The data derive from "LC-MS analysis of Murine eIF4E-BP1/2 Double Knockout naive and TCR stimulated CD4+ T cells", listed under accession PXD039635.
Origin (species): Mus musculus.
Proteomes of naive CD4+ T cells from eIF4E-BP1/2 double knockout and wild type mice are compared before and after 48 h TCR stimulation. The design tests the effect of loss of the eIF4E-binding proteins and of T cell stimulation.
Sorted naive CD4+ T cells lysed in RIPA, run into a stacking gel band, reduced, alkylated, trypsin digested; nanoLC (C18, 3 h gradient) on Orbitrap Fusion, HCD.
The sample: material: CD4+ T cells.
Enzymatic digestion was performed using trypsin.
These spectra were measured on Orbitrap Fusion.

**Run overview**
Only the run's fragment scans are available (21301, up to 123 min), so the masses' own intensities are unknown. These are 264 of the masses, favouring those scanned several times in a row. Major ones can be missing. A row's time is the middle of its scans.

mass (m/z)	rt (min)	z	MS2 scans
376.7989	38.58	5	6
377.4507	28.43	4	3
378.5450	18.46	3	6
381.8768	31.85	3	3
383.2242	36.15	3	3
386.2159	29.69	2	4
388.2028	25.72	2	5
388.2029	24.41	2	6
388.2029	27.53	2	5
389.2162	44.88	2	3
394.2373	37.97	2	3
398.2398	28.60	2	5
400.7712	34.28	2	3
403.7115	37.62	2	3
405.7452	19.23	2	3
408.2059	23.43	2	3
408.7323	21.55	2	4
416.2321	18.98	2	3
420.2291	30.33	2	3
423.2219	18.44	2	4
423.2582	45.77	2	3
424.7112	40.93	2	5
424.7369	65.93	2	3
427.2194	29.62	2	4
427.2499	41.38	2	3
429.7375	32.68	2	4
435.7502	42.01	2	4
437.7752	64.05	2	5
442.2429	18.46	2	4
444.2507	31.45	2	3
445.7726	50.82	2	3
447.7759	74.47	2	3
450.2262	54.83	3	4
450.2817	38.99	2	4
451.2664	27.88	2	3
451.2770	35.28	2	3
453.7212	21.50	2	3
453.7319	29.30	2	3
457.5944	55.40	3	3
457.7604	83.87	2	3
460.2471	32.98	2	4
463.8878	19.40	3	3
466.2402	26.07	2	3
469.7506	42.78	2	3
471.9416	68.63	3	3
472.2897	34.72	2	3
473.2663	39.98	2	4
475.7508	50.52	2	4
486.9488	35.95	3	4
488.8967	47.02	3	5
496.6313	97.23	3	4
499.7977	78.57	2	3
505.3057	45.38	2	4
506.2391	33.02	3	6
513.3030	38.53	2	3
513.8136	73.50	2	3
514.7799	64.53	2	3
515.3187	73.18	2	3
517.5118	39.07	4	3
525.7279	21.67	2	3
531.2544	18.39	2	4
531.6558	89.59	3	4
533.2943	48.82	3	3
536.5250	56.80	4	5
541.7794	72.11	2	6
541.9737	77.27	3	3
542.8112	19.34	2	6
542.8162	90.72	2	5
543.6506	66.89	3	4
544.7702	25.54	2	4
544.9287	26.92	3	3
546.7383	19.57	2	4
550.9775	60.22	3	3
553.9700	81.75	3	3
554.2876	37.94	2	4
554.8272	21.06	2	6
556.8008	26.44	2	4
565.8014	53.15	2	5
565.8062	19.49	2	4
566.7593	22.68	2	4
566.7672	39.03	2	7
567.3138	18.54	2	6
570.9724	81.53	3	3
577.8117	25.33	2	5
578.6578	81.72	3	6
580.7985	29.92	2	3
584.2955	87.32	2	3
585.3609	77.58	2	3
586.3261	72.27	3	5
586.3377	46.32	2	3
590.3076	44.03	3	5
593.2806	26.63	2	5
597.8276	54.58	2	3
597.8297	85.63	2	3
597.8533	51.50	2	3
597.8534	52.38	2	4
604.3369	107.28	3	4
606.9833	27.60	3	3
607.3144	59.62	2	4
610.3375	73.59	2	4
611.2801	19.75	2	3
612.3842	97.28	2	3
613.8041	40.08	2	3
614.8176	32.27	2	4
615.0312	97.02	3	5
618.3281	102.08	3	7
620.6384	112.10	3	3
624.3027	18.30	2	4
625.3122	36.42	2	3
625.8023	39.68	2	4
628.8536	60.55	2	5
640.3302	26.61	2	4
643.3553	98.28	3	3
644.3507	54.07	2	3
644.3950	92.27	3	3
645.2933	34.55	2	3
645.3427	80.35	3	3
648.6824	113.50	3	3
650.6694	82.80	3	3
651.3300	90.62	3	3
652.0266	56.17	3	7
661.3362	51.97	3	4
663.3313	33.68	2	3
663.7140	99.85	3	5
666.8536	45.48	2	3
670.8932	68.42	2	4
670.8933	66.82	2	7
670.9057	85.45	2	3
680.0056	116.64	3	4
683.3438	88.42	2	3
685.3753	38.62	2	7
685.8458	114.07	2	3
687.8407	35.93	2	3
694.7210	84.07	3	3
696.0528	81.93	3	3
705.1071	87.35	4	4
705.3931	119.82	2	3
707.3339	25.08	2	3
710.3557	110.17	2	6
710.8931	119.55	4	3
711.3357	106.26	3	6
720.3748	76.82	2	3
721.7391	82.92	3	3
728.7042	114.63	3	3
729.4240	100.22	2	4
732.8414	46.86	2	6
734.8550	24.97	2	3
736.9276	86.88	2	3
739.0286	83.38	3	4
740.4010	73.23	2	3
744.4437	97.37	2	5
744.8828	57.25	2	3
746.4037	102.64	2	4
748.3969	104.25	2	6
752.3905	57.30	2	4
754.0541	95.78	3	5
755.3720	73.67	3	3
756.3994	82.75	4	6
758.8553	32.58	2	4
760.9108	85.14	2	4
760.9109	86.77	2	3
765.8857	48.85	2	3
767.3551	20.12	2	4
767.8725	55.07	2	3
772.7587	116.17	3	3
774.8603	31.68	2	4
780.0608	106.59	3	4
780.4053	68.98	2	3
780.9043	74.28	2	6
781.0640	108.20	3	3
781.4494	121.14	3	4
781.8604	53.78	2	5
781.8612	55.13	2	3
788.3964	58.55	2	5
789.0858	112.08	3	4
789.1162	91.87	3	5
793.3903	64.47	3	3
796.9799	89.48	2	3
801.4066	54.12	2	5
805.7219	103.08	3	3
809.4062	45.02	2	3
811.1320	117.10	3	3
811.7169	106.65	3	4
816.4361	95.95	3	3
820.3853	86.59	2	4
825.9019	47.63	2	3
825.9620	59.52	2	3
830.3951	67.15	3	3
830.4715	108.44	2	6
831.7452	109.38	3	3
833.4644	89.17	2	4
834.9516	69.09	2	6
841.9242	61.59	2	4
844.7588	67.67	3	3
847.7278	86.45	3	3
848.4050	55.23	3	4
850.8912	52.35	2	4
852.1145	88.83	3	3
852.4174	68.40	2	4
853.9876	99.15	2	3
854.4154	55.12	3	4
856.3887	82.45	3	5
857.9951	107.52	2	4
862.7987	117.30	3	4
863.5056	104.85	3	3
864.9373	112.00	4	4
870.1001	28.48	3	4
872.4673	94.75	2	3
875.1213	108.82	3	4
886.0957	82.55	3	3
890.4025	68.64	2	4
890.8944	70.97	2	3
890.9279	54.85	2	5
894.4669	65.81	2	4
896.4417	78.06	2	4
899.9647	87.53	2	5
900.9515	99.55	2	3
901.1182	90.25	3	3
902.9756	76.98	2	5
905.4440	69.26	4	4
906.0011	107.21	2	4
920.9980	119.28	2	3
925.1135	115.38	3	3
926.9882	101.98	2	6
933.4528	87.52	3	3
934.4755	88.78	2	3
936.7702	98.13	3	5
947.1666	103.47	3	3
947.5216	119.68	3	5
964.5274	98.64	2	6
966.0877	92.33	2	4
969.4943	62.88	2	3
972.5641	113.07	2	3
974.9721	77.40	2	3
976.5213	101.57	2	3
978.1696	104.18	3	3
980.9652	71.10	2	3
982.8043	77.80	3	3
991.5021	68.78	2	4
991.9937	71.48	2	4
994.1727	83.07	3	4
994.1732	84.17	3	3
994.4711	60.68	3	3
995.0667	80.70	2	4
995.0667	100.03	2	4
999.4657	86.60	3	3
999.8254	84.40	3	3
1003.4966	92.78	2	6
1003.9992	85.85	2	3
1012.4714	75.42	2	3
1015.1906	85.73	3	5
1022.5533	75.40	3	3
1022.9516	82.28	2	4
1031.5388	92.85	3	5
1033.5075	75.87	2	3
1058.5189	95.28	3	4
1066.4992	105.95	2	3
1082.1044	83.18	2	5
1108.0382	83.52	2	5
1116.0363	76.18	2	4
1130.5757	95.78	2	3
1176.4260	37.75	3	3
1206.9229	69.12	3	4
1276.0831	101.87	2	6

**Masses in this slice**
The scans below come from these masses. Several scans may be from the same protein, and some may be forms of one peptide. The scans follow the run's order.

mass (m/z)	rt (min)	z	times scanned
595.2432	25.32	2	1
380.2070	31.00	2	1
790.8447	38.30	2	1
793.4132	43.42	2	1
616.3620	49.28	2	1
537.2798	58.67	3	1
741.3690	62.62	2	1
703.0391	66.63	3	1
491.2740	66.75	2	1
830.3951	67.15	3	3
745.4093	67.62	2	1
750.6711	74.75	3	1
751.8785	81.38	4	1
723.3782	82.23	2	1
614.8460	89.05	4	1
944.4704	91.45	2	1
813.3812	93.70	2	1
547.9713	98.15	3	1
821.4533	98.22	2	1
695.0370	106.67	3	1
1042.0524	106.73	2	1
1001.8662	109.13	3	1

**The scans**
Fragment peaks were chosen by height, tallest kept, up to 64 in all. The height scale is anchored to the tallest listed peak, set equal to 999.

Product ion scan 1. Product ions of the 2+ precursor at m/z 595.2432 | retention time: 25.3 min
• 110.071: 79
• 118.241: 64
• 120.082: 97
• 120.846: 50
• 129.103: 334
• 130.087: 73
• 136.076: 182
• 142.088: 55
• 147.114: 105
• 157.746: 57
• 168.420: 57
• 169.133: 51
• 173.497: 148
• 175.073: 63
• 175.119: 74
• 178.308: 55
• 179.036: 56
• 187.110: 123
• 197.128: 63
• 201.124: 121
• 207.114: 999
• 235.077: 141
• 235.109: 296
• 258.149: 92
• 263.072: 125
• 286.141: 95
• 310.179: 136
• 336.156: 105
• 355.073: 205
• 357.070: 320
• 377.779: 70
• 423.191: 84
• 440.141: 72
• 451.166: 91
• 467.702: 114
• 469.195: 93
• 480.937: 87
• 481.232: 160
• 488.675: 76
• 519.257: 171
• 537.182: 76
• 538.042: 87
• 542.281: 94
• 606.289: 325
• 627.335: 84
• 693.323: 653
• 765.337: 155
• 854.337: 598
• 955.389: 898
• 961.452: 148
Identified fragments:
| m/z | ion |
|---|---|
| 175.119 | y1 +R |
| 519.257 | y5 |
| 606.289 | y6 +S |
| 693.323 | y7 +S |
| 854.337 | y8 +C[Carboxymethyl] |
| 955.389 | y9 +T |
| 235.109 | b2 +SF |
| 336.156 | b3 +T |
| 469.195 | y9-H2O^2 |
| 207.114 | a2 |
| 175.073 | int SS |
| 235.077 | int TC[Carboxymethyl]-CO |
| 263.072 | int TC[Carboxymethyl] |
| 120.082 | immonium F |
Call: SFTC[Carboxymethyl]SSSAEGR (99%)
From: Phosphatidylinositol 3,4,5-trisphosphate 5-phosphatase 1 (Inpp5d, Q9ES52)

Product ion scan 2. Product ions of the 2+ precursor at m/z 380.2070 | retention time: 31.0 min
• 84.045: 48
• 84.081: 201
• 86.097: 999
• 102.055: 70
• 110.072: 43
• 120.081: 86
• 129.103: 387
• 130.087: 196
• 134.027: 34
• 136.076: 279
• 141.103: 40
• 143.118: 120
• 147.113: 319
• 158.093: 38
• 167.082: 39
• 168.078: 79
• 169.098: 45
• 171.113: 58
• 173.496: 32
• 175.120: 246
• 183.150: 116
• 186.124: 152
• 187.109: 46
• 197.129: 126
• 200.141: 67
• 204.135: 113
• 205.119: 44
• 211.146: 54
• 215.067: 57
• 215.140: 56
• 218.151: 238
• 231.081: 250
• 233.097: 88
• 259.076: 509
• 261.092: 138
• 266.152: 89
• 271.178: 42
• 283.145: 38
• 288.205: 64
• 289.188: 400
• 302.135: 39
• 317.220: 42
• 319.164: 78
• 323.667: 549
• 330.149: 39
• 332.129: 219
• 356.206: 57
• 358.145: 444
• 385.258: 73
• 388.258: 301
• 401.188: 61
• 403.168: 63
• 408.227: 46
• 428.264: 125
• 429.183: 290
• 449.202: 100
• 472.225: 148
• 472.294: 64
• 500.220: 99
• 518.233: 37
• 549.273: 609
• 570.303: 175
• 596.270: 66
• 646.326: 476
Identified fragments:
| m/z | ion |
|---|---|
| 147.113 | y1 +K |
| 218.151 | y2 +A |
| 289.188 | y3 +A |
| 388.258 | y4 +V |
| 549.273 | y5 +C[Carboxymethyl] |
| 646.326 | y6 +P |
| 323.667 | y6^2 |
| 211.146 | b2 +LP |
| 129.103 | y1-H2O |
| 130.087 | y1-NH3 |
| 200.141 | y2-H2O |
| 271.178 | y3-H2O |
| 183.150 | a2 |
| 143.118 | int VA-CO |
| 171.113 | int VA |
| 231.081 | int PC[Carboxymethyl]-CO |
| 233.097 | int C[Carboxymethyl]V-CO |
| 259.076 | int PC[Carboxymethyl] |
| 261.092 | int C[Carboxymethyl]V |
| 332.129 | int C[Carboxymethyl]VA |
| 358.145 | int PC[Carboxymethyl]V |
| 403.168 | int C[Carboxymethyl]VAA |
| 429.183 | int PC[Carboxymethyl]VA |
| 500.220 | int PC[Carboxymethyl]VAA |
| 84.081 | immonium K-NH3 |
| 86.097 | immonium L/I |
Call: LPC[Carboxymethyl]VAAK (99%)
From: Citrate synthase, mitochondrial (Cs, Q9CZU6)

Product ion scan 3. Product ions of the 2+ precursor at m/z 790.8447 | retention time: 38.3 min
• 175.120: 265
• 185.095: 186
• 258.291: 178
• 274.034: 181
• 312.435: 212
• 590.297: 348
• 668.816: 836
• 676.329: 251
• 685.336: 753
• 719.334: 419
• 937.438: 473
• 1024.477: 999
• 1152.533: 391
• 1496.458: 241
Identified fragments:
| m/z | ion |
|---|---|
| 175.120 | y1 +R |
| 590.297 | y5 |
| 719.334 | y6 +E |
| 937.438 | y8 +FA |
| 1024.477 | y9 +S |
| 1152.533 | y11 +GA |
| 668.816 | y13^2 +PS |
| 185.095 | int PS |
Call: EDPSGASFAENTAER (99%)
From: Histone-lysine N-methyltransferase SETD1A (Setd1a, E9PYH6)

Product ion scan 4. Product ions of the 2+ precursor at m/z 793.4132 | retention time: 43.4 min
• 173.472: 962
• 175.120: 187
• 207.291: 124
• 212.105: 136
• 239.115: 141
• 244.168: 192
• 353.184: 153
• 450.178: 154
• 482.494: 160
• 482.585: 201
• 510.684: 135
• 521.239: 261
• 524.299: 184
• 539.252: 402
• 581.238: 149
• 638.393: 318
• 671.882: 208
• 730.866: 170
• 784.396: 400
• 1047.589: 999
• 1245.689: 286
Identified fragments:
| m/z | ion |
|---|---|
| 244.168 | y2 +PK |
| 638.393 | y6 |
| 1047.589 | y10 |
| 524.299 | y10^2 |
| 1245.689 | y12 +PT |
| 671.882 | y13^2 +P |
| 539.252 | b6 |
| 521.239 | b6-H2O |
| 353.184 | int GPPT |
Call: GEGPPTPPSQPPLSPK (90%)
From: Phosphatidylinositol 3,4,5-trisphosphate 5-phosphatase 1 (Inpp5d, Q9ES52)

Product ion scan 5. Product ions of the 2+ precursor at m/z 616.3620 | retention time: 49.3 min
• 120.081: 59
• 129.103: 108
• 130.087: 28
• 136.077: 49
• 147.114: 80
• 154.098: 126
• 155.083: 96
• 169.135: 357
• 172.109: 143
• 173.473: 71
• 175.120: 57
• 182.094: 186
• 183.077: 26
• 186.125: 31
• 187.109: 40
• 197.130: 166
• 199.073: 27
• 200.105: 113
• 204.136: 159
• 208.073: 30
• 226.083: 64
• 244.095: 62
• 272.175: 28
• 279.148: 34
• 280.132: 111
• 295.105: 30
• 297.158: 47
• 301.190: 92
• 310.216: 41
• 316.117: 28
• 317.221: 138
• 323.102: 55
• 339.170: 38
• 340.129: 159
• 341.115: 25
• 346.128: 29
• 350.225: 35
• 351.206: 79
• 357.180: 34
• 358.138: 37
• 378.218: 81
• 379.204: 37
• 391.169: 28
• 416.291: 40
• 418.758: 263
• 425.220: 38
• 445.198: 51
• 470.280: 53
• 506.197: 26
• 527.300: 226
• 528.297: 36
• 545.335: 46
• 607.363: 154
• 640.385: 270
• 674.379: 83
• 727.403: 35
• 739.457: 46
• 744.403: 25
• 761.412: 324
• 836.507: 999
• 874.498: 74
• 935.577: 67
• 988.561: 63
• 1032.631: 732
Identified fragments:
| m/z | ion |
|---|---|
| 175.120 | y1 +R |
| 272.175 | y2 +P |
| 470.280 | y4 +PT |
| 527.300 | y5 +G |
| 640.385 | y6 +L |
| 739.457 | y7 +V |
| 836.507 | y8 +P |
| 418.758 | y8^2 |
| 935.577 | y9 +V |
| 1032.631 | y10 +P |
| 200.105 | b2 +QA |
| 297.158 | b3 +P |
| 182.094 | b2-H2O |
| 183.077 | b2-NH3 |
| 279.148 | b3-H2O |
| 280.132 | b3-NH3 |
| 378.218 | b4-H2O |
| 379.204 | b4-NH3 |
| 172.109 | a2 |
| 607.363 | precursor-H2O^2 |
| 155.083 | int GP |
| 169.135 | int PV-CO |
| 197.130 | int PV |
| 310.216 | int PVL |
Call: QAPVPVLGPTPR (99%)
From: Phosphatidylinositol 3,4,5-trisphosphate 5-phosphatase 1 (Inpp5d, Q9ES52)

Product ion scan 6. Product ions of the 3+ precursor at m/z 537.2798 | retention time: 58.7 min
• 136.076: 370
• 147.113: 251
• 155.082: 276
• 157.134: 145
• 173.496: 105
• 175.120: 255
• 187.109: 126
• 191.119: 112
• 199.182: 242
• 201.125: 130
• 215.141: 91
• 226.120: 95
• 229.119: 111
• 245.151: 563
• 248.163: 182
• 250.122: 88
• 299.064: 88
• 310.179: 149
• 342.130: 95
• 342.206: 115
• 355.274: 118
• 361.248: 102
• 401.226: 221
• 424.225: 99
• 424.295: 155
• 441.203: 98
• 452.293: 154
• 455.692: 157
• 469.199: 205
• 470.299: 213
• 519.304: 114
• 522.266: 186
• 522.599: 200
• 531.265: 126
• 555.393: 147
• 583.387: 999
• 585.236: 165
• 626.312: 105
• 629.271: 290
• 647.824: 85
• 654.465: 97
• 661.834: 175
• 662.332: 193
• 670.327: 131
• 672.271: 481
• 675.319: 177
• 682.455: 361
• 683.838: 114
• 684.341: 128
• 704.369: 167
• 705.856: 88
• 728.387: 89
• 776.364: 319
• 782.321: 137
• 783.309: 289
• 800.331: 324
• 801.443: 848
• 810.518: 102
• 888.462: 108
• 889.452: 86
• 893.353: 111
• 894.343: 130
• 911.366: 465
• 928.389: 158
Identified fragments:
| m/z | ion |
|---|---|
| 147.113 | y1 +K |
| 310.179 | y2 +Y |
| 424.225 | y3 +N |
| 585.236 | y4 +C[Carboxymethyl] |
| 672.271 | y5 +S |
| 800.331 | y6 +Q |
| 928.389 | y7 +Q |
| 355.274 | b3 +KLL |
| 470.299 | b4 +D |
| 583.387 | b5 +L |
| 682.455 | b6 +V |
| 810.518 | b7 +Q |
| 782.321 | y6-H2O |
| 783.309 | y6-NH3 |
| 911.366 | y7-NH3 |
| 455.692 | y7-H2O^2 |
| 452.293 | b4-H2O |
| 555.393 | a5 |
| 654.465 | a6 |
| 342.206 | int LLD |
| 136.076 | immonium Y |
Call: KLLDLVQQSC[Carboxymethyl]NYK (99%)
From: NHP2-like protein 1 (Snu13, Q9D0T1)

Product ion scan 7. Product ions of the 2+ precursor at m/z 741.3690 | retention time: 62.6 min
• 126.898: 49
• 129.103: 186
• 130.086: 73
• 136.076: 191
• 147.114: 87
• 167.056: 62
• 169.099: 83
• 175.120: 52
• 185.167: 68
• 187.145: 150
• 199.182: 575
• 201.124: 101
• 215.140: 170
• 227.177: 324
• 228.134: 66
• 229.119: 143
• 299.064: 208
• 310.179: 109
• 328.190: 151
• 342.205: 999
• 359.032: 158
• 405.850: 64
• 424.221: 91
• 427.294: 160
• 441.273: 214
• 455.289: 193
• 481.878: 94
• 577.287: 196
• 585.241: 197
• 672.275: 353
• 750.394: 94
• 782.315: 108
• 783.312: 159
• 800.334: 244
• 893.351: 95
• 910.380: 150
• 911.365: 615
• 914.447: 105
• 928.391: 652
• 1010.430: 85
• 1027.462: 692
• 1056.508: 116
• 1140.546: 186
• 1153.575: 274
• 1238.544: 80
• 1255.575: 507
Relative to scan 6, this peptide measures about 128.09 Da lighter. Recurring here: that scan's y1, y2, y3, y4, y5, y6 and y7. Moved by the same mass: that scan's b3 to 227.177 (b2 here), b4 to 342.205 (b3 here), b5 to 455.289 (b4 here).
Identified fragments:
| m/z | ion |
|---|---|
| 147.114 | y1 +K |
| 310.179 | y2 +Y |
| 424.221 | y3 +N |
| 585.241 | y4 +C[Carboxymethyl] |
| 672.275 | y5 +S |
| 800.334 | y6 +Q |
| 928.391 | y7 +Q |
| 1027.462 | y8 +V |
| 1140.546 | y9 +L |
| 1255.575 | y10 +D |
| 227.177 | b2 +LL |
| 342.205 | b3 +D |
| 455.289 | b4 +L |
| 129.103 | y1-H2O |
| 130.086 | y1-NH3 |
| 782.315 | y6-H2O |
| 783.312 | y6-NH3 |
| 910.380 | y7-H2O |
| 911.365 | y7-NH3 |
| 1010.430 | y8-NH3 |
| 1238.544 | y10-NH3 |
| 199.182 | a2 |
| 427.294 | a4 |
| 201.124 | int LD-CO |
| 228.134 | int VQ |
| 229.119 | int LD |
| 328.190 | int DLV |
| 441.273 | int LDLV |
| 136.076 | immonium Y |
Call: LLDLVQQSC[Carboxymethyl]NYK (99%)
From: NHP2-like protein 1 (Snu13, Q9D0T1)

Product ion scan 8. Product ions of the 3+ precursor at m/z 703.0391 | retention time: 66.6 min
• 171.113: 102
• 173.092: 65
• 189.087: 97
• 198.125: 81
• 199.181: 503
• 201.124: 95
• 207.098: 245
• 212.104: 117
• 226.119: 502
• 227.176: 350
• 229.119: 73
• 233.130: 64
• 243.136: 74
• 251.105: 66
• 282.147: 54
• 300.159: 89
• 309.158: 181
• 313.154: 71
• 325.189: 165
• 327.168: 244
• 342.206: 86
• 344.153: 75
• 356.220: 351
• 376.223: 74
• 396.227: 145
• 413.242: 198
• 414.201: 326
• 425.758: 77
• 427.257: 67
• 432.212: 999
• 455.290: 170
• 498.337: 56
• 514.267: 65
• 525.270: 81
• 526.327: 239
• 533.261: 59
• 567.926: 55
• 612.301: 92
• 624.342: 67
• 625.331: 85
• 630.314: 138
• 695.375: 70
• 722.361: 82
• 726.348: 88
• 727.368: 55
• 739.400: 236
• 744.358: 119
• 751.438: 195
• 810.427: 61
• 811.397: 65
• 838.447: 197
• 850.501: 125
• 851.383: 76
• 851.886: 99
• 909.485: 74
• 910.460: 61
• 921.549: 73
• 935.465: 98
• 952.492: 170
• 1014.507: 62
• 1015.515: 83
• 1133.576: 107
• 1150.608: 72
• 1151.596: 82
Identified fragments:
| m/z | ion |
|---|---|
| 207.098 | y2 +TS |
| 432.212 | y5 +PGA |
| 533.261 | y6 +T |
| 630.314 | y7 +P |
| 744.358 | y8 +N |
| 227.176 | b2 +II |
| 356.220 | b3 +E |
| 455.290 | b4 +V |
| 526.327 | b5 +A |
| 751.438 | b7 +PQ |
| 921.549 | b9 +VA |
| 189.087 | y2-H2O |
| 414.201 | y5-H2O |
| 612.301 | y7-H2O |
| 726.348 | y8-H2O |
| 199.181 | a2 |
| 171.113 | int VA |
| 173.092 | int AT |
| 198.125 | int PQ-CO |
| 201.124 | int EV-CO |
| 212.104 | int NP |
| 226.119 | int PQ |
| 229.119 | int EV |
| 243.136 | int IE |
| 282.147 | int EVA-H2O |
| 300.159 | int EVA |
| 313.154 | int NPT |
| 325.189 | int PQV |
| 327.168 | int TPGA |
| 342.206 | int IEV |
| 396.227 | int VAPQ |
| 413.242 | int IEVA |
| 525.270 | int PTPGAT |
| 625.331 | int PQVATQ |
Call: IIEVAPQVATQNVNPTPGATS (99%)
From: Selenide, water dikinase 1 (Sephs1, Q8BH69)

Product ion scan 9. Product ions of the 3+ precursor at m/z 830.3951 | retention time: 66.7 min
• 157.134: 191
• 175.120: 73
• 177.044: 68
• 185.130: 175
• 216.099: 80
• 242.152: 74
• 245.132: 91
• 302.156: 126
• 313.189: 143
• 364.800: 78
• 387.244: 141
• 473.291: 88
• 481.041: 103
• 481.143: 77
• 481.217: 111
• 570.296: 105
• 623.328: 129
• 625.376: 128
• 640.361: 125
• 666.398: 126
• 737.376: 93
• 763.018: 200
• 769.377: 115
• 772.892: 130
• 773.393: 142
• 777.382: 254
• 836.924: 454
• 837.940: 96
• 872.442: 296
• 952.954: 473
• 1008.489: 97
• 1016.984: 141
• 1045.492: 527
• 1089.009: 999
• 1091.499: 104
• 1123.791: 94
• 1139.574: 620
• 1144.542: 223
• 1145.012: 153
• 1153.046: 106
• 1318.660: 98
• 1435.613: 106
Identified fragments:
| m/z | ion |
|---|---|
| 175.120 | y1 +R |
| 640.361 | y5 |
| 737.376 | y12^2 |
| 772.892 | y13^2 +A |
| 836.924 | y15^2 +GA |
| 872.442 | y16^2 +A |
| 952.954 | y17^2 +C[Carboxymethyl] |
| 1016.984 | y18^2 +Q |
| 1045.492 | y19^2 +G |
| 1089.009 | y20^2 +S |
| 1153.046 | y21^2 +Q |
| 185.130 | b2 +AL |
| 313.189 | b3 +Q |
| 623.328 | y5-NH3 |
| 157.134 | a2 |
| 216.099 | int QS |
| 242.152 | int LQ |
| 773.393 | y13^2 iso1 |
Call: ALQSGQC[Carboxymethyl]AGAALDVFTEEPPRDR (99%)
From: D-3-phosphoglycerate dehydrogenase (Phgdh, Q61753)

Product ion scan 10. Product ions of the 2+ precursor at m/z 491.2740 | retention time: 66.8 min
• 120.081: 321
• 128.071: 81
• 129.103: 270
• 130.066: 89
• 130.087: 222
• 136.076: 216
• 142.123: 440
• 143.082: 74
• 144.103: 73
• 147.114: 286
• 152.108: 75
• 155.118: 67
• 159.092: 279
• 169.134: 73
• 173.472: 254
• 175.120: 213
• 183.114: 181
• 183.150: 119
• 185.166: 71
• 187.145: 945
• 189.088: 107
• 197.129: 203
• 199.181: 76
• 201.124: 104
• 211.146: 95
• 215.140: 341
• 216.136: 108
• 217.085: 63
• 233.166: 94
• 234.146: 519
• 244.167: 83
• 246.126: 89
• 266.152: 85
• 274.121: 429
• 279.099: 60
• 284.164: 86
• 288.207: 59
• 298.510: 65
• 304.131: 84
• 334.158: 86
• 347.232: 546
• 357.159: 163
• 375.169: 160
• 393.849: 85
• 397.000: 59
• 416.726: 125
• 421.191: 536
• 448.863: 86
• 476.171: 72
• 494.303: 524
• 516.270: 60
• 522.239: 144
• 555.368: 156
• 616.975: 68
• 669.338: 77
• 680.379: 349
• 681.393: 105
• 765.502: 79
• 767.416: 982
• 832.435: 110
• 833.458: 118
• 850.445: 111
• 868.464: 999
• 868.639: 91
Identified fragments:
| m/z | ion |
|---|---|
| 147.114 | y1 +K |
| 234.146 | y2 +S |
| 347.232 | y3 +L |
| 494.303 | y4 +F |
| 680.379 | y5 +W |
| 767.416 | y6 +S |
| 868.464 | y7 +T |
| 215.140 | b2 +IT |
| 129.103 | y1-H2O |
| 130.087 | y1-NH3 |
| 216.136 | y2-H2O |
| 850.445 | y7-H2O |
| 197.129 | b2-H2O |
| 284.164 | b3-H2O |
| 187.145 | a2 |
| 183.114 | int LS-H2O |
| 189.088 | int TS |
| 201.124 | int LS |
| 246.126 | int SW-CO |
| 274.121 | int SW |
| 334.158 | int WF |
| 357.159 | int TSW-H2O |
| 375.169 | int TSW |
| 421.191 | int SWF |
| 522.239 | int TSWF |
| 120.081 | immonium F |
| 159.092 | immonium W |
Call: ITSWFLSK (99%)
From: Phosphatidylinositol 3,4,5-trisphosphate 5-phosphatase 1 (Inpp5d, Q9ES52)

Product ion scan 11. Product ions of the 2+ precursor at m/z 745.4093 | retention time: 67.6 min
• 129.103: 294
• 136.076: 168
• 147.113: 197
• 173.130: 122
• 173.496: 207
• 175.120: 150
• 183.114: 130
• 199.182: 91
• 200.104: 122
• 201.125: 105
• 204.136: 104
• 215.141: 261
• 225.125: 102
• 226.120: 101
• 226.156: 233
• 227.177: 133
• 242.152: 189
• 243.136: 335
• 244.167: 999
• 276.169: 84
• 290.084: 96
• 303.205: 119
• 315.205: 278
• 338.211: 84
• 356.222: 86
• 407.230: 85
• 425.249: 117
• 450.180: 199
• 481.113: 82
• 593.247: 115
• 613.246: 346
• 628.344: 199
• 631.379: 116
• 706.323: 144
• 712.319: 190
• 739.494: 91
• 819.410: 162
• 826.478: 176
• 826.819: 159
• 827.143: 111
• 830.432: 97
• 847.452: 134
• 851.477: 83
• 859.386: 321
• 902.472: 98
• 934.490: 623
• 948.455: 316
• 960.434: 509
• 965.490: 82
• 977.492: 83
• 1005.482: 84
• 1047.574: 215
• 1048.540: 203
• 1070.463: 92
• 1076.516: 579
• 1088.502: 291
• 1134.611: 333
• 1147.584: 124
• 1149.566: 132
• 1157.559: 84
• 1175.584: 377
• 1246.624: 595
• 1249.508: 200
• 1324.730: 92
Identified fragments:
| m/z | ion |
|---|---|
| 147.113 | y1 +K |
| 204.136 | y2 +G |
| 303.205 | y3 +V |
| 631.379 | y6 +SLQ |
| 847.452 | y8 +SE |
| 934.490 | y9 +S |
| 1047.574 | y10 +I |
| 1134.611 | y11 +S |
| 243.136 | b2 +EL |
| 356.222 | b3 +L |
| 129.103 | y1-H2O |
| 830.432 | y8-NH3 |
| 225.125 | b2-H2O |
| 338.211 | b3-H2O |
| 425.249 | b4-H2O |
| 215.141 | a2 |
Call: ELLSISSESLQVGK (99%)
From: Suppressor of IKBKE 1 (Sike1, Q9CPR7)

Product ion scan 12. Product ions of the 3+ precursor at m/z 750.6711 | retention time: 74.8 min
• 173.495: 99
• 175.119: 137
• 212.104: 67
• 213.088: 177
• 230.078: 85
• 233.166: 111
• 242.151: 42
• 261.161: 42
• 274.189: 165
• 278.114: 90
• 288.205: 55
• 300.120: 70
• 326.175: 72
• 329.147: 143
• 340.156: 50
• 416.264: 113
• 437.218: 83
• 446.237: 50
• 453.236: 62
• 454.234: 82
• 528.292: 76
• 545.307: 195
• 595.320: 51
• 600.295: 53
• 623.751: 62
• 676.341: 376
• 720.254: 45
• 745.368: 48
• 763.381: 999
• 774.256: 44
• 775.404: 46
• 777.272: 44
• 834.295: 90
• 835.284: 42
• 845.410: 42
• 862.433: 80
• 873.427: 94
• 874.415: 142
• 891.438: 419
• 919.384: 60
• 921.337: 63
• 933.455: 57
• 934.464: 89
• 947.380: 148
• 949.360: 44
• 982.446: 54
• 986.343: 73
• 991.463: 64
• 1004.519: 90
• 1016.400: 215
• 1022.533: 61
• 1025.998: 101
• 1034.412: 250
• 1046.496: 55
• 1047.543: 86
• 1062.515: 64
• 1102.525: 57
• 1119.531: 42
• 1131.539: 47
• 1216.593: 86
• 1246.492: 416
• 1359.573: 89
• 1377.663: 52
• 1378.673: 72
Identified fragments:
| m/z | ion |
|---|---|
| 175.119 | y1 +R |
| 288.205 | y2 +I |
| 416.264 | y3 +Q |
| 545.307 | y4 +E |
| 676.341 | y5 +M |
| 763.381 | y6 +S |
| 891.438 | y7 +Q |
| 1004.519 | y8 +L |
| 261.161 | b2 +IF |
| 720.254 | b5 +C[Carboxymethyl]C[Carboxymethyl]H |
| 777.272 | b6 +G |
| 834.295 | b7 +G |
| 947.380 | b8 +L |
| 1034.412 | b9 +S |
| 1246.492 | b11 +PD |
| 623.751 | b11^2 |
| 1359.573 | b12 +L |
| 745.368 | y6-H2O |
| 873.427 | y7-H2O |
| 874.415 | y7-NH3 |
| 437.218 | y7-H2O^2 |
| 1102.525 | y9-NH3 |
| 600.295 | y10-NH3^2 |
| 1016.400 | b9-H2O |
| 233.166 | a2 |
| 919.384 | a8 |
| 213.088 | int PD |
| 242.151 | int LQ |
| 300.120 | int SPD |
| 326.175 | int PDL |
| 454.234 | int PDLQ |
Call: IFC[Carboxymethyl]C[Carboxymethyl]HGGLSPDLQSMEQIR (99%)
From: Serine/threonine-protein phosphatase PP1-alpha catalytic subunit (Ppp1ca, P62137) (or a close relative)
Probable second peptide in the scan: NDVITVQTPAFAESVTEGDVR [z=3] - b2 230.078, y2 274.189, b3 329.147, y4 446.237, y8 862.433, y10 1062.515, y13 1377.663

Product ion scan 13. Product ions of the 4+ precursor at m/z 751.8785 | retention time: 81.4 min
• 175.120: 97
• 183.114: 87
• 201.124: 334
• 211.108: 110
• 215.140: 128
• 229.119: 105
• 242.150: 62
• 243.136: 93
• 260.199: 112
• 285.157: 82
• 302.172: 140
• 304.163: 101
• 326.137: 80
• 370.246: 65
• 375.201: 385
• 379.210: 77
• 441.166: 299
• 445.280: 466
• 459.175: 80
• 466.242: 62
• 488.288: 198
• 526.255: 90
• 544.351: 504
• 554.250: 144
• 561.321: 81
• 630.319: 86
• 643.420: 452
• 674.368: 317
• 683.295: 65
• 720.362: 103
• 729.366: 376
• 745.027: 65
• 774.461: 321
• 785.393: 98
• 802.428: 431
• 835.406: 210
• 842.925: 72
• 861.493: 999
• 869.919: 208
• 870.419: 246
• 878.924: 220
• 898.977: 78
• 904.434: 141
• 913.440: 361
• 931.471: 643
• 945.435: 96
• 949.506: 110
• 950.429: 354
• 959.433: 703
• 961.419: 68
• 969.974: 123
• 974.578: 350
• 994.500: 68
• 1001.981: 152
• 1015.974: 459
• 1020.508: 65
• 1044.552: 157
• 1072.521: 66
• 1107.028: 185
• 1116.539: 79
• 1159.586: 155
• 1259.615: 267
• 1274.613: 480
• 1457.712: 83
Identified fragments:
| m/z | ion |
|---|---|
| 260.199 | y2 +LK |
| 445.280 | y4 +GQ |
| 544.351 | y5 +V |
| 643.420 | y6 +V |
| 774.461 | y7 +M |
| 861.493 | y8 +S |
| 974.578 | y9 +I |
| 242.150 | b2 +IQ |
| 379.210 | b3 +H |
| 466.242 | b4 +S |
| 994.500 | b9 |
| 1259.615 | b11 +HQ |
| 630.319 | b11^2 |
| 1457.712 | b13 +PT |
| 729.366 | b13^2 |
| 835.406 | b15^2 +PD |
| 878.924 | b16^2 +S |
| 959.433 | b17^2 +C[Carboxymethyl] |
| 1015.974 | b18^2 +I |
| 1072.521 | b19^2 +I |
| 370.246 | y3-H2O |
| 561.321 | b5-H2O |
| 720.362 | b13-H2O^2 |
| 869.919 | b16-H2O^2 |
| 950.429 | b17-H2O^2 |
| 1107.028 | b20-H2O^2 |
| 183.114 | int SI-H2O |
| 201.124 | int SI |
| 215.140 | int IT |
| 285.157 | int VGQ |
| 302.172 | int SIT |
| 870.419 | b16-H2O^2 iso1 |
Call: IQHSITAQDHQPTPDSC[Carboxymethyl]IISMVVGQLK (99%)
From: Nuclear transport factor 2 (Nutf2, P61971)
Probable second peptide in the scan: EVDDLEQWIAER [z=2] - y1 175.120, b2 229.119, y2 304.163, y3 375.201, b4 459.175, y4 488.288, y5 674.368, y6 802.428, y7 931.471, y8 1044.552, y9 1159.586, y10 1274.613

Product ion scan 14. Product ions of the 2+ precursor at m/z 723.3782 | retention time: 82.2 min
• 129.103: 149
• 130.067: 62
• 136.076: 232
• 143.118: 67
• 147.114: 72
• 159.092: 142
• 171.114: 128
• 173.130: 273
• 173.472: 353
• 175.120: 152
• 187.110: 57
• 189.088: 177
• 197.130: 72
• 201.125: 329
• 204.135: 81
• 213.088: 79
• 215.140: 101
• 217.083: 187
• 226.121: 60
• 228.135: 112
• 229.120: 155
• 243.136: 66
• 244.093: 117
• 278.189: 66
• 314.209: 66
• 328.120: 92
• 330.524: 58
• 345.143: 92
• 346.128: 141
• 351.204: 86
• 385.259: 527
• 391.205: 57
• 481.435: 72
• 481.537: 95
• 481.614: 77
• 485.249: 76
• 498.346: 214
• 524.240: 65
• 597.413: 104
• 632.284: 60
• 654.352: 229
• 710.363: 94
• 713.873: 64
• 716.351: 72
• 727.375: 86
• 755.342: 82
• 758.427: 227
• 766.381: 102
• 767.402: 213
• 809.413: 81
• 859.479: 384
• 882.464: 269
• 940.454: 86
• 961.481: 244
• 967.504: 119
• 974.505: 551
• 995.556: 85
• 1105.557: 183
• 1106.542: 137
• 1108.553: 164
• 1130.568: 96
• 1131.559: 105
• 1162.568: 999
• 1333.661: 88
Identified fragments:
| m/z | ion |
|---|---|
| 175.120 | y1 +R |
| 385.259 | y3 +PL |
| 498.346 | y4 +I |
| 597.413 | y5 +V |
| 758.427 | y6 +C[Carboxymethyl] |
| 859.479 | y7 +T |
| 974.505 | y8 +D |
| 1105.557 | y9 +M |
| 1162.568 | y10 +G |
| 171.114 | b2 +LG |
| 143.118 | a2 |
| 228.135 | int GIG |
Call: LGIGMDTC[Carboxymethyl]VIPLR (99%)
From: Selenide, water dikinase 1 (Sephs1, Q8BH69)

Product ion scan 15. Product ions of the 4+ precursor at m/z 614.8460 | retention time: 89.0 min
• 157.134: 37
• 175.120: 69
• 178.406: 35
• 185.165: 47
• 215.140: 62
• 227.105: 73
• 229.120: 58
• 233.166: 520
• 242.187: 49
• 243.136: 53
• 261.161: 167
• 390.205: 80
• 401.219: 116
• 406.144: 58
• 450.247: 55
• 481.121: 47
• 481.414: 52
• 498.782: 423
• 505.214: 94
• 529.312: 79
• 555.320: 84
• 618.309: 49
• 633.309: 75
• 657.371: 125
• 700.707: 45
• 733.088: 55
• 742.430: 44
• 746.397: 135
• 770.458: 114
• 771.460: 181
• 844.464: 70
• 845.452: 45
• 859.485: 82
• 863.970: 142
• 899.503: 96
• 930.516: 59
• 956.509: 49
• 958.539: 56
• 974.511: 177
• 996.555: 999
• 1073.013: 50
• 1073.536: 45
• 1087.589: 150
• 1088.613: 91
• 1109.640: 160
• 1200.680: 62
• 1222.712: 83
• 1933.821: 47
Identified fragments:
| m/z | ion |
|---|---|
| 175.120 | y1 +R |
| 401.219 | y3 +PE |
| 529.312 | y4 +K |
| 657.371 | y5 +Q |
| 770.458 | y6 +I |
| 899.503 | y7 +E |
| 996.555 | y8 +P |
| 498.782 | y8^2 |
| 1109.640 | y9 +L |
| 555.320 | y9^2 |
| 1222.712 | y10 +I |
| 863.970 | y14^2 |
| 261.161 | b2 +FL |
| 390.205 | b3 +E |
| 233.166 | a2 |
| 215.140 | int LE-CO |
| 227.105 | int PE |
| 229.120 | int EV |
| 242.187 | int IK |
| 243.136 | int LE |
| 406.144 | int PFC[Carboxymethyl] |
| 505.214 | int PFC[Carboxymethyl]V |
Call: FLEVIKPFC[Carboxymethyl]VILPEIQKPER (99%)
From: Protein transport protein Sec61 subunit alpha isoform 1 (Sec61a1, P61620)

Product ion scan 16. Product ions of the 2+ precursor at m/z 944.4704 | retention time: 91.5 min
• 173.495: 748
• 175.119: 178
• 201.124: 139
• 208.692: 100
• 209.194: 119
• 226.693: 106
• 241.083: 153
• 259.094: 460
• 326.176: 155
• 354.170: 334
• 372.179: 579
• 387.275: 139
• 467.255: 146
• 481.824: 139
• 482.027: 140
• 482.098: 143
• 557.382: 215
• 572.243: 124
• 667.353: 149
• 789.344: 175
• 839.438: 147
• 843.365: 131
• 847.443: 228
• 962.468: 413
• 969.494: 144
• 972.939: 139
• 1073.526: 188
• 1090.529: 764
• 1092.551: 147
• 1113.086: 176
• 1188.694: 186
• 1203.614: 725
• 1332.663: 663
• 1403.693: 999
Identified fragments:
| m/z | ion |
|---|---|
| 175.119 | y1 +R |
| 387.275 | y3 +IV |
| 557.382 | y5 +GL |
| 847.443 | y7 +C[Carboxymethyl]E |
| 962.468 | y8 +D |
| 1090.529 | y9 +Q |
| 1203.614 | y10 +L |
| 1332.663 | y11 +E |
| 1403.693 | y12 +A |
| 259.094 | b2 +EE |
| 372.179 | b3 +L |
| 241.083 | b2-H2O |
| 354.170 | b3-H2O |
| 467.255 | b4-H2O |
Call: EELIAELQDC[Carboxymethyl]EGLIVR (99%)
From: D-3-phosphoglycerate dehydrogenase (Phgdh, Q61753)

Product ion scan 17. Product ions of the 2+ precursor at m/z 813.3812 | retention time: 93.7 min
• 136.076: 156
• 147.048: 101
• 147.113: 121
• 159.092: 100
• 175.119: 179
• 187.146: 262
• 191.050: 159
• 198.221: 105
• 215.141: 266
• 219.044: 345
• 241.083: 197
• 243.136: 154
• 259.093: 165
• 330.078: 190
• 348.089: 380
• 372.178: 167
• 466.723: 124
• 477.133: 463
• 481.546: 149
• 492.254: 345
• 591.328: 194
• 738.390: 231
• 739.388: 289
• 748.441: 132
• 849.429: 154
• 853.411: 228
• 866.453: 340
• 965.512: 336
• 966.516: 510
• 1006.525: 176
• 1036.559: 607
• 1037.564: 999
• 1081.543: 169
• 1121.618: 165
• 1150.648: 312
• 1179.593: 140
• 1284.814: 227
Identified fragments:
| m/z | ion |
|---|---|
| 147.113 | y1 +K |
| 492.254 | y4 +DMV |
| 591.328 | y5 +V |
| 738.390 | y6 +F |
| 866.453 | y7 +Q |
| 965.512 | y8 +V |
| 1036.559 | y9 +A |
| 219.044 | b2 +C[Carboxymethyl]G |
| 348.089 | b3 +E |
| 477.133 | b4 +E |
| 849.429 | y7-NH3 |
| 330.078 | b3-H2O |
| 191.050 | a2 |
| 215.141 | int EI-CO |
| 241.083 | int EE-H2O |
| 243.136 | int EI |
| 259.093 | int EE |
| 372.178 | int EEI |
Call: C[Carboxymethyl]GEEIAVQFVDMVK (99%)
From: D-3-phosphoglycerate dehydrogenase (Phgdh, Q61753)

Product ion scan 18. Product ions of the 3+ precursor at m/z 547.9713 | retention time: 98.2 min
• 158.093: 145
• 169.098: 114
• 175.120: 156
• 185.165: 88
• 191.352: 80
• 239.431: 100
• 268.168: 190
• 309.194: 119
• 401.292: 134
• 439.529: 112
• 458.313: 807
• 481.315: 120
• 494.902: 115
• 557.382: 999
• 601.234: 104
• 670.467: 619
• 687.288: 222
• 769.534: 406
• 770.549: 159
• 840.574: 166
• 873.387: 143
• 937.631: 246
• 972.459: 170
Identified fragments:
| m/z | ion |
|---|---|
| 175.120 | y1 +R |
| 401.292 | y3 +LL |
| 458.313 | y4 +G |
| 557.382 | y5 +V |
| 670.467 | y6 +I |
| 769.534 | y7 +V |
| 840.574 | y8 +A |
| 937.631 | y9 +P |
| 873.387 | b9 |
| 972.459 | b10 +V |
| 601.234 | b6-NH3 |
| 687.288 | b7-H2O |
| 158.093 | a2 |
| 169.098 | int PA |
| 268.168 | int PAV |
Call: NAGTC[Carboxymethyl]LSPAVIVGLLR (99%)
From: D-3-phosphoglycerate dehydrogenase (Phgdh, Q61753)

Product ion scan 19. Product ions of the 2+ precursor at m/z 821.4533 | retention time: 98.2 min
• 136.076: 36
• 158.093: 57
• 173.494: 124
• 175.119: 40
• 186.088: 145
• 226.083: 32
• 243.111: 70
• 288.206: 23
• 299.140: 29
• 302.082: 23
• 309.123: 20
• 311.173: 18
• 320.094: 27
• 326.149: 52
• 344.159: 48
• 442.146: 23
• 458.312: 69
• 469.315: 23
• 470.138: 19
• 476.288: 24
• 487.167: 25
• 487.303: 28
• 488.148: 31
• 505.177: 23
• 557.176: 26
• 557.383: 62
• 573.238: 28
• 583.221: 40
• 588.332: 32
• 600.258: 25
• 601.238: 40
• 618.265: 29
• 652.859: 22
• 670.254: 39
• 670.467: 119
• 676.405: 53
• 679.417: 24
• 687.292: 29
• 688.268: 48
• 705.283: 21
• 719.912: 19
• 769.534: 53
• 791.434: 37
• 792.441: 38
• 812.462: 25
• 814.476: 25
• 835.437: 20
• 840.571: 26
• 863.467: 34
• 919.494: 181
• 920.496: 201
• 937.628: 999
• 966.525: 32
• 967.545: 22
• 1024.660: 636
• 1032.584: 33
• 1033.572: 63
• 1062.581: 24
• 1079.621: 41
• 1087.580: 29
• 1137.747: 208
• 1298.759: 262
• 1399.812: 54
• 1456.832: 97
The same neutral mass as scan 18, in a different charge state and at about the same time. Shared peaks include that scan's y1, y4, y5, y6, y7, y8 and y9.
Identified fragments:
| m/z | ion |
|---|---|
| 175.119 | y1 +R |
| 288.206 | y2 +L |
| 458.312 | y4 +GL |
| 557.383 | y5 +V |
| 670.467 | y6 +I |
| 769.534 | y7 +V |
| 840.571 | y8 +A |
| 937.628 | y9 +P |
| 469.315 | y9^2 |
| 1024.660 | y10 +S |
| 1137.747 | y11 +L |
| 1298.759 | y12 +C[Carboxymethyl] |
| 1399.812 | y13 +T |
| 1456.832 | y14 +G |
| 186.088 | b2 +NA |
| 243.111 | b3 +G |
| 344.159 | b4 +T |
| 505.177 | b5 +C[Carboxymethyl] |
| 618.265 | b6 +L |
| 719.912 | y14-H2O^2 |
| 226.083 | b3-NH3 |
| 326.149 | b4-H2O |
| 487.167 | b5-H2O |
| 488.148 | b5-NH3 |
| 601.238 | b6-NH3 |
| 688.268 | b7-NH3 |
| 158.093 | a2 |
| 812.462 | precursor-H2O^2 |
| 302.082 | int GTC[Carboxymethyl]-H2O |
| 320.094 | int GTC[Carboxymethyl] |
Call: NAGTC[Carboxymethyl]LSPAVIVGLLR (99%)
From: D-3-phosphoglycerate dehydrogenase (Phgdh, Q61753)

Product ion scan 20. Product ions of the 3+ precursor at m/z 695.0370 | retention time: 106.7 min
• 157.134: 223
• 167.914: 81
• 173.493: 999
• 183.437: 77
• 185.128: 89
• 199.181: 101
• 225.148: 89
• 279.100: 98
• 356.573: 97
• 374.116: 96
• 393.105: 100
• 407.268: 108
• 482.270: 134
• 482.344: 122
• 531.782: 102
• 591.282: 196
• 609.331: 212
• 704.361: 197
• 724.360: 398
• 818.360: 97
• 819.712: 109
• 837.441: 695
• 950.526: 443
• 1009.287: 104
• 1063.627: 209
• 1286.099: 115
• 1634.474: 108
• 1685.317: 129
Identified fragments:
| m/z | ion |
|---|---|
| 407.268 | y3 +FLK |
| 609.331 | y5 +SD |
| 724.360 | y6 +D |
| 837.441 | y7 +L |
| 950.526 | y8 +L |
| 1063.627 | y9 +L |
| 185.128 | b2 +AI |
| 591.282 | b5 +QDY |
| 704.361 | b6 +L |
| 157.134 | a2 |
| 279.100 | int DY |
Call: AIQDYLSTQLLLDSDFLK (90%)
From: Phosphatidylinositol 3,4,5-trisphosphate 5-phosphatase 1 (Inpp5d, Q9ES52)

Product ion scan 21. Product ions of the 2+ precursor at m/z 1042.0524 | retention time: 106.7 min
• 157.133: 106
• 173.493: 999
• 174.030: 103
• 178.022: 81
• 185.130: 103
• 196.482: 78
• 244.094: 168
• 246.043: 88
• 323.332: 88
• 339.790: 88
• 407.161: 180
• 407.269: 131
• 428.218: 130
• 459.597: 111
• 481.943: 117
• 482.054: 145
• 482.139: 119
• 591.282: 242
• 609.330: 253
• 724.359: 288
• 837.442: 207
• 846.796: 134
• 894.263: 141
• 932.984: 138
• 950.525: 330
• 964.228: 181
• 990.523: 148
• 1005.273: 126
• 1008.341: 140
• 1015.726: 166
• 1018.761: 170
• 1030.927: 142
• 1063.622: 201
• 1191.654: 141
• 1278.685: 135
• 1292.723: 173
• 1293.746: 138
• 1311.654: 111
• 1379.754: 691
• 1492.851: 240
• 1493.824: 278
Same neutral mass as scan 20, in a different charge state and at about the same time. Recurring here: scan 20's b2, b5, y3, y5, y6, y7, y8 and y9.
Identified fragments:
| m/z | ion |
|---|---|
| 407.269 | y3 +FLK |
| 609.330 | y5 +SD |
| 724.359 | y6 +D |
| 837.442 | y7 +L |
| 950.525 | y8 +L |
| 1063.622 | y9 +L |
| 1292.723 | y11 +TQ |
| 1379.754 | y12 +S |
| 1492.851 | y13 +L |
| 185.130 | b2 +AI |
| 428.218 | b4 +QD |
| 591.282 | b5 +Y |
| 157.133 | a2 |
| 244.094 | int QD |
| 407.161 | int QDY |
Call: AIQDYLSTQLLLDSDFLK (99%)
From: Phosphatidylinositol 3,4,5-trisphosphate 5-phosphatase 1 (Inpp5d, Q9ES52)

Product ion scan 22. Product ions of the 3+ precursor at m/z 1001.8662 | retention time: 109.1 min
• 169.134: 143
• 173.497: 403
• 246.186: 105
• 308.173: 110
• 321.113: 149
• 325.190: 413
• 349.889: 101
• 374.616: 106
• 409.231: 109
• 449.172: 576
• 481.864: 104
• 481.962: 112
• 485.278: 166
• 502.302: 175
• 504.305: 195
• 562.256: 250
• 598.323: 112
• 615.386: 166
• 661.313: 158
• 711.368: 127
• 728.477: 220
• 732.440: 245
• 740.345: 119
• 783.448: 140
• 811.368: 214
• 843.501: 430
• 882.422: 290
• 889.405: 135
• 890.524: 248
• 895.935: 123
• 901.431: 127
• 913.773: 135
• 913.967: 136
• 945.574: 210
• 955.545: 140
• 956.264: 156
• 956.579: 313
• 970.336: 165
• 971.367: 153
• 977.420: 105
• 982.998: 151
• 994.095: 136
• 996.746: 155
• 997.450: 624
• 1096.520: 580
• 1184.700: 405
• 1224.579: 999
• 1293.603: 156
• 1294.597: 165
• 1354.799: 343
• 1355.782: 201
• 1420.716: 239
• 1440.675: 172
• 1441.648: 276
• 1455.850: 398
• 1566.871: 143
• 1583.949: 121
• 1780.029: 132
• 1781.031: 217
Identified fragments:
| m/z | ion |
|---|---|
| 246.186 | y2 +VK |
| 502.302 | y4 +QQ |
| 615.386 | y5 +L |
| 728.477 | y6 +I |
| 843.501 | y7 +D |
| 956.579 | y8 +L |
| 1184.700 | y10 +DL |
| 1354.799 | y12 +GL |
| 1455.850 | y13 +T |
| 1780.029 | y16 +PVQ |
| 890.524 | y16^2 |
| 308.173 | b3 +AHV |
| 740.345 | b7 |
| 882.422 | b9 +AA |
| 997.450 | b10 +D |
| 1096.520 | b11 +V |
| 1224.579 | b12 +Q |
| 661.313 | b13^2 +P |
| 1420.716 | b14 +V |
| 485.278 | y4-NH3 |
| 1566.871 | y14-NH3 |
| 783.448 | y14-H2O^2 |
| 504.305 | b5-H2O |
| 325.190 | int VQP |
| 1781.031 | y16 iso1 |
Call: AHVTLGC[Carboxymethyl]AADVQPVQTGLDLLDILQQVK (99%)
From: 2',3'-cyclic-nucleotide 3'-phosphodiesterase (Cnp, P16330)

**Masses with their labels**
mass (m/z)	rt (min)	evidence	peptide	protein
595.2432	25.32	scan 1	SFTC[Carboxymethyl]SSSAEGR	Inpp5d
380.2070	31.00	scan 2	LPC[Carboxymethyl]VAAK	Cs
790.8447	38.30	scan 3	EDPSGASFAENTAER	Setd1a
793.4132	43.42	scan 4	GEGPPTPPSQPPLSPK	Inpp5d
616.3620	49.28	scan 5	QAPVPVLGPTPR	Inpp5d
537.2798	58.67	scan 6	KLLDLVQQSC[Carboxymethyl]NYK	Snu13
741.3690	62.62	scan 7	LLDLVQQSC[Carboxymethyl]NYK	Snu13
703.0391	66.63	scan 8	IIEVAPQVATQNVNPTPGATS	Sephs1
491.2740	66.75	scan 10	ITSWFLSK	Inpp5d
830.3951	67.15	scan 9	ALQSGQC[Carboxymethyl]AGAALDVFTEEPPRDR	Phgdh
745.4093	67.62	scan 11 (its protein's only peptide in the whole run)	ELLSISSESLQVGK	Sike1 (rests on one peptide)
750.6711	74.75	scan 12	IFC[Carboxymethyl]C[Carboxymethyl]HGGLSPDLQSMEQIR	Ppp1ca (or a close relative)
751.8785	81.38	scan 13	IQHSITAQDHQPTPDSC[Carboxymethyl]IISMVVGQLK	Nutf2
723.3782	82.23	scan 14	LGIGMDTC[Carboxymethyl]VIPLR	Sephs1
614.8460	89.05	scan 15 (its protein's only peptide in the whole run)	FLEVIKPFC[Carboxymethyl]VILPEIQKPER	Sec61a1 (rests on one peptide)
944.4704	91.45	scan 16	EELIAELQDC[Carboxymethyl]EGLIVR	Phgdh
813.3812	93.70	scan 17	C[Carboxymethyl]GEEIAVQFVDMVK	Phgdh
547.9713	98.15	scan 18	NAGTC[Carboxymethyl]LSPAVIVGLLR	Phgdh
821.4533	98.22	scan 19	NAGTC[Carboxymethyl]LSPAVIVGLLR	Phgdh
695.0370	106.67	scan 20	AIQDYLSTQLLLDSDFLK	Inpp5d
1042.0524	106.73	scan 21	AIQDYLSTQLLLDSDFLK	Inpp5d
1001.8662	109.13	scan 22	AHVTLGC[Carboxymethyl]AADVQPVQTGLDLLDILQQVK	Cnp

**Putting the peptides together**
- Scans 1, 4, 5, 10, 20 and 21: 5 peptides of Phosphatidylinositol 3,4,5-trisphosphate 5-phosphatase 1 (Inpp5d, Q9ES52). These scans cover residues 186-203, 425-432, 959-974, 1076-1087 and 1090-1100 of its 1191 residues.
- Scans 6 and 7: 2 peptides of NHP2-like protein 1 (Snu13, Q9D0T1). These scans cover residues 21-33 of its 128 residues.
- Scans 8 and 14: 2 peptides of Selenide, water dikinase 1 (Sephs1, Q8BH69). These scans cover residues 64-76 and 372-392 of its 392 residues.
- Scans 9, 16, 17, 18 and 19: 4 peptides of D-3-phosphoglycerate dehydrogenase (Phgdh, Q61753). These scans cover residues 39-54, 248-270, 295-308 and 365-380 of its 533 residues.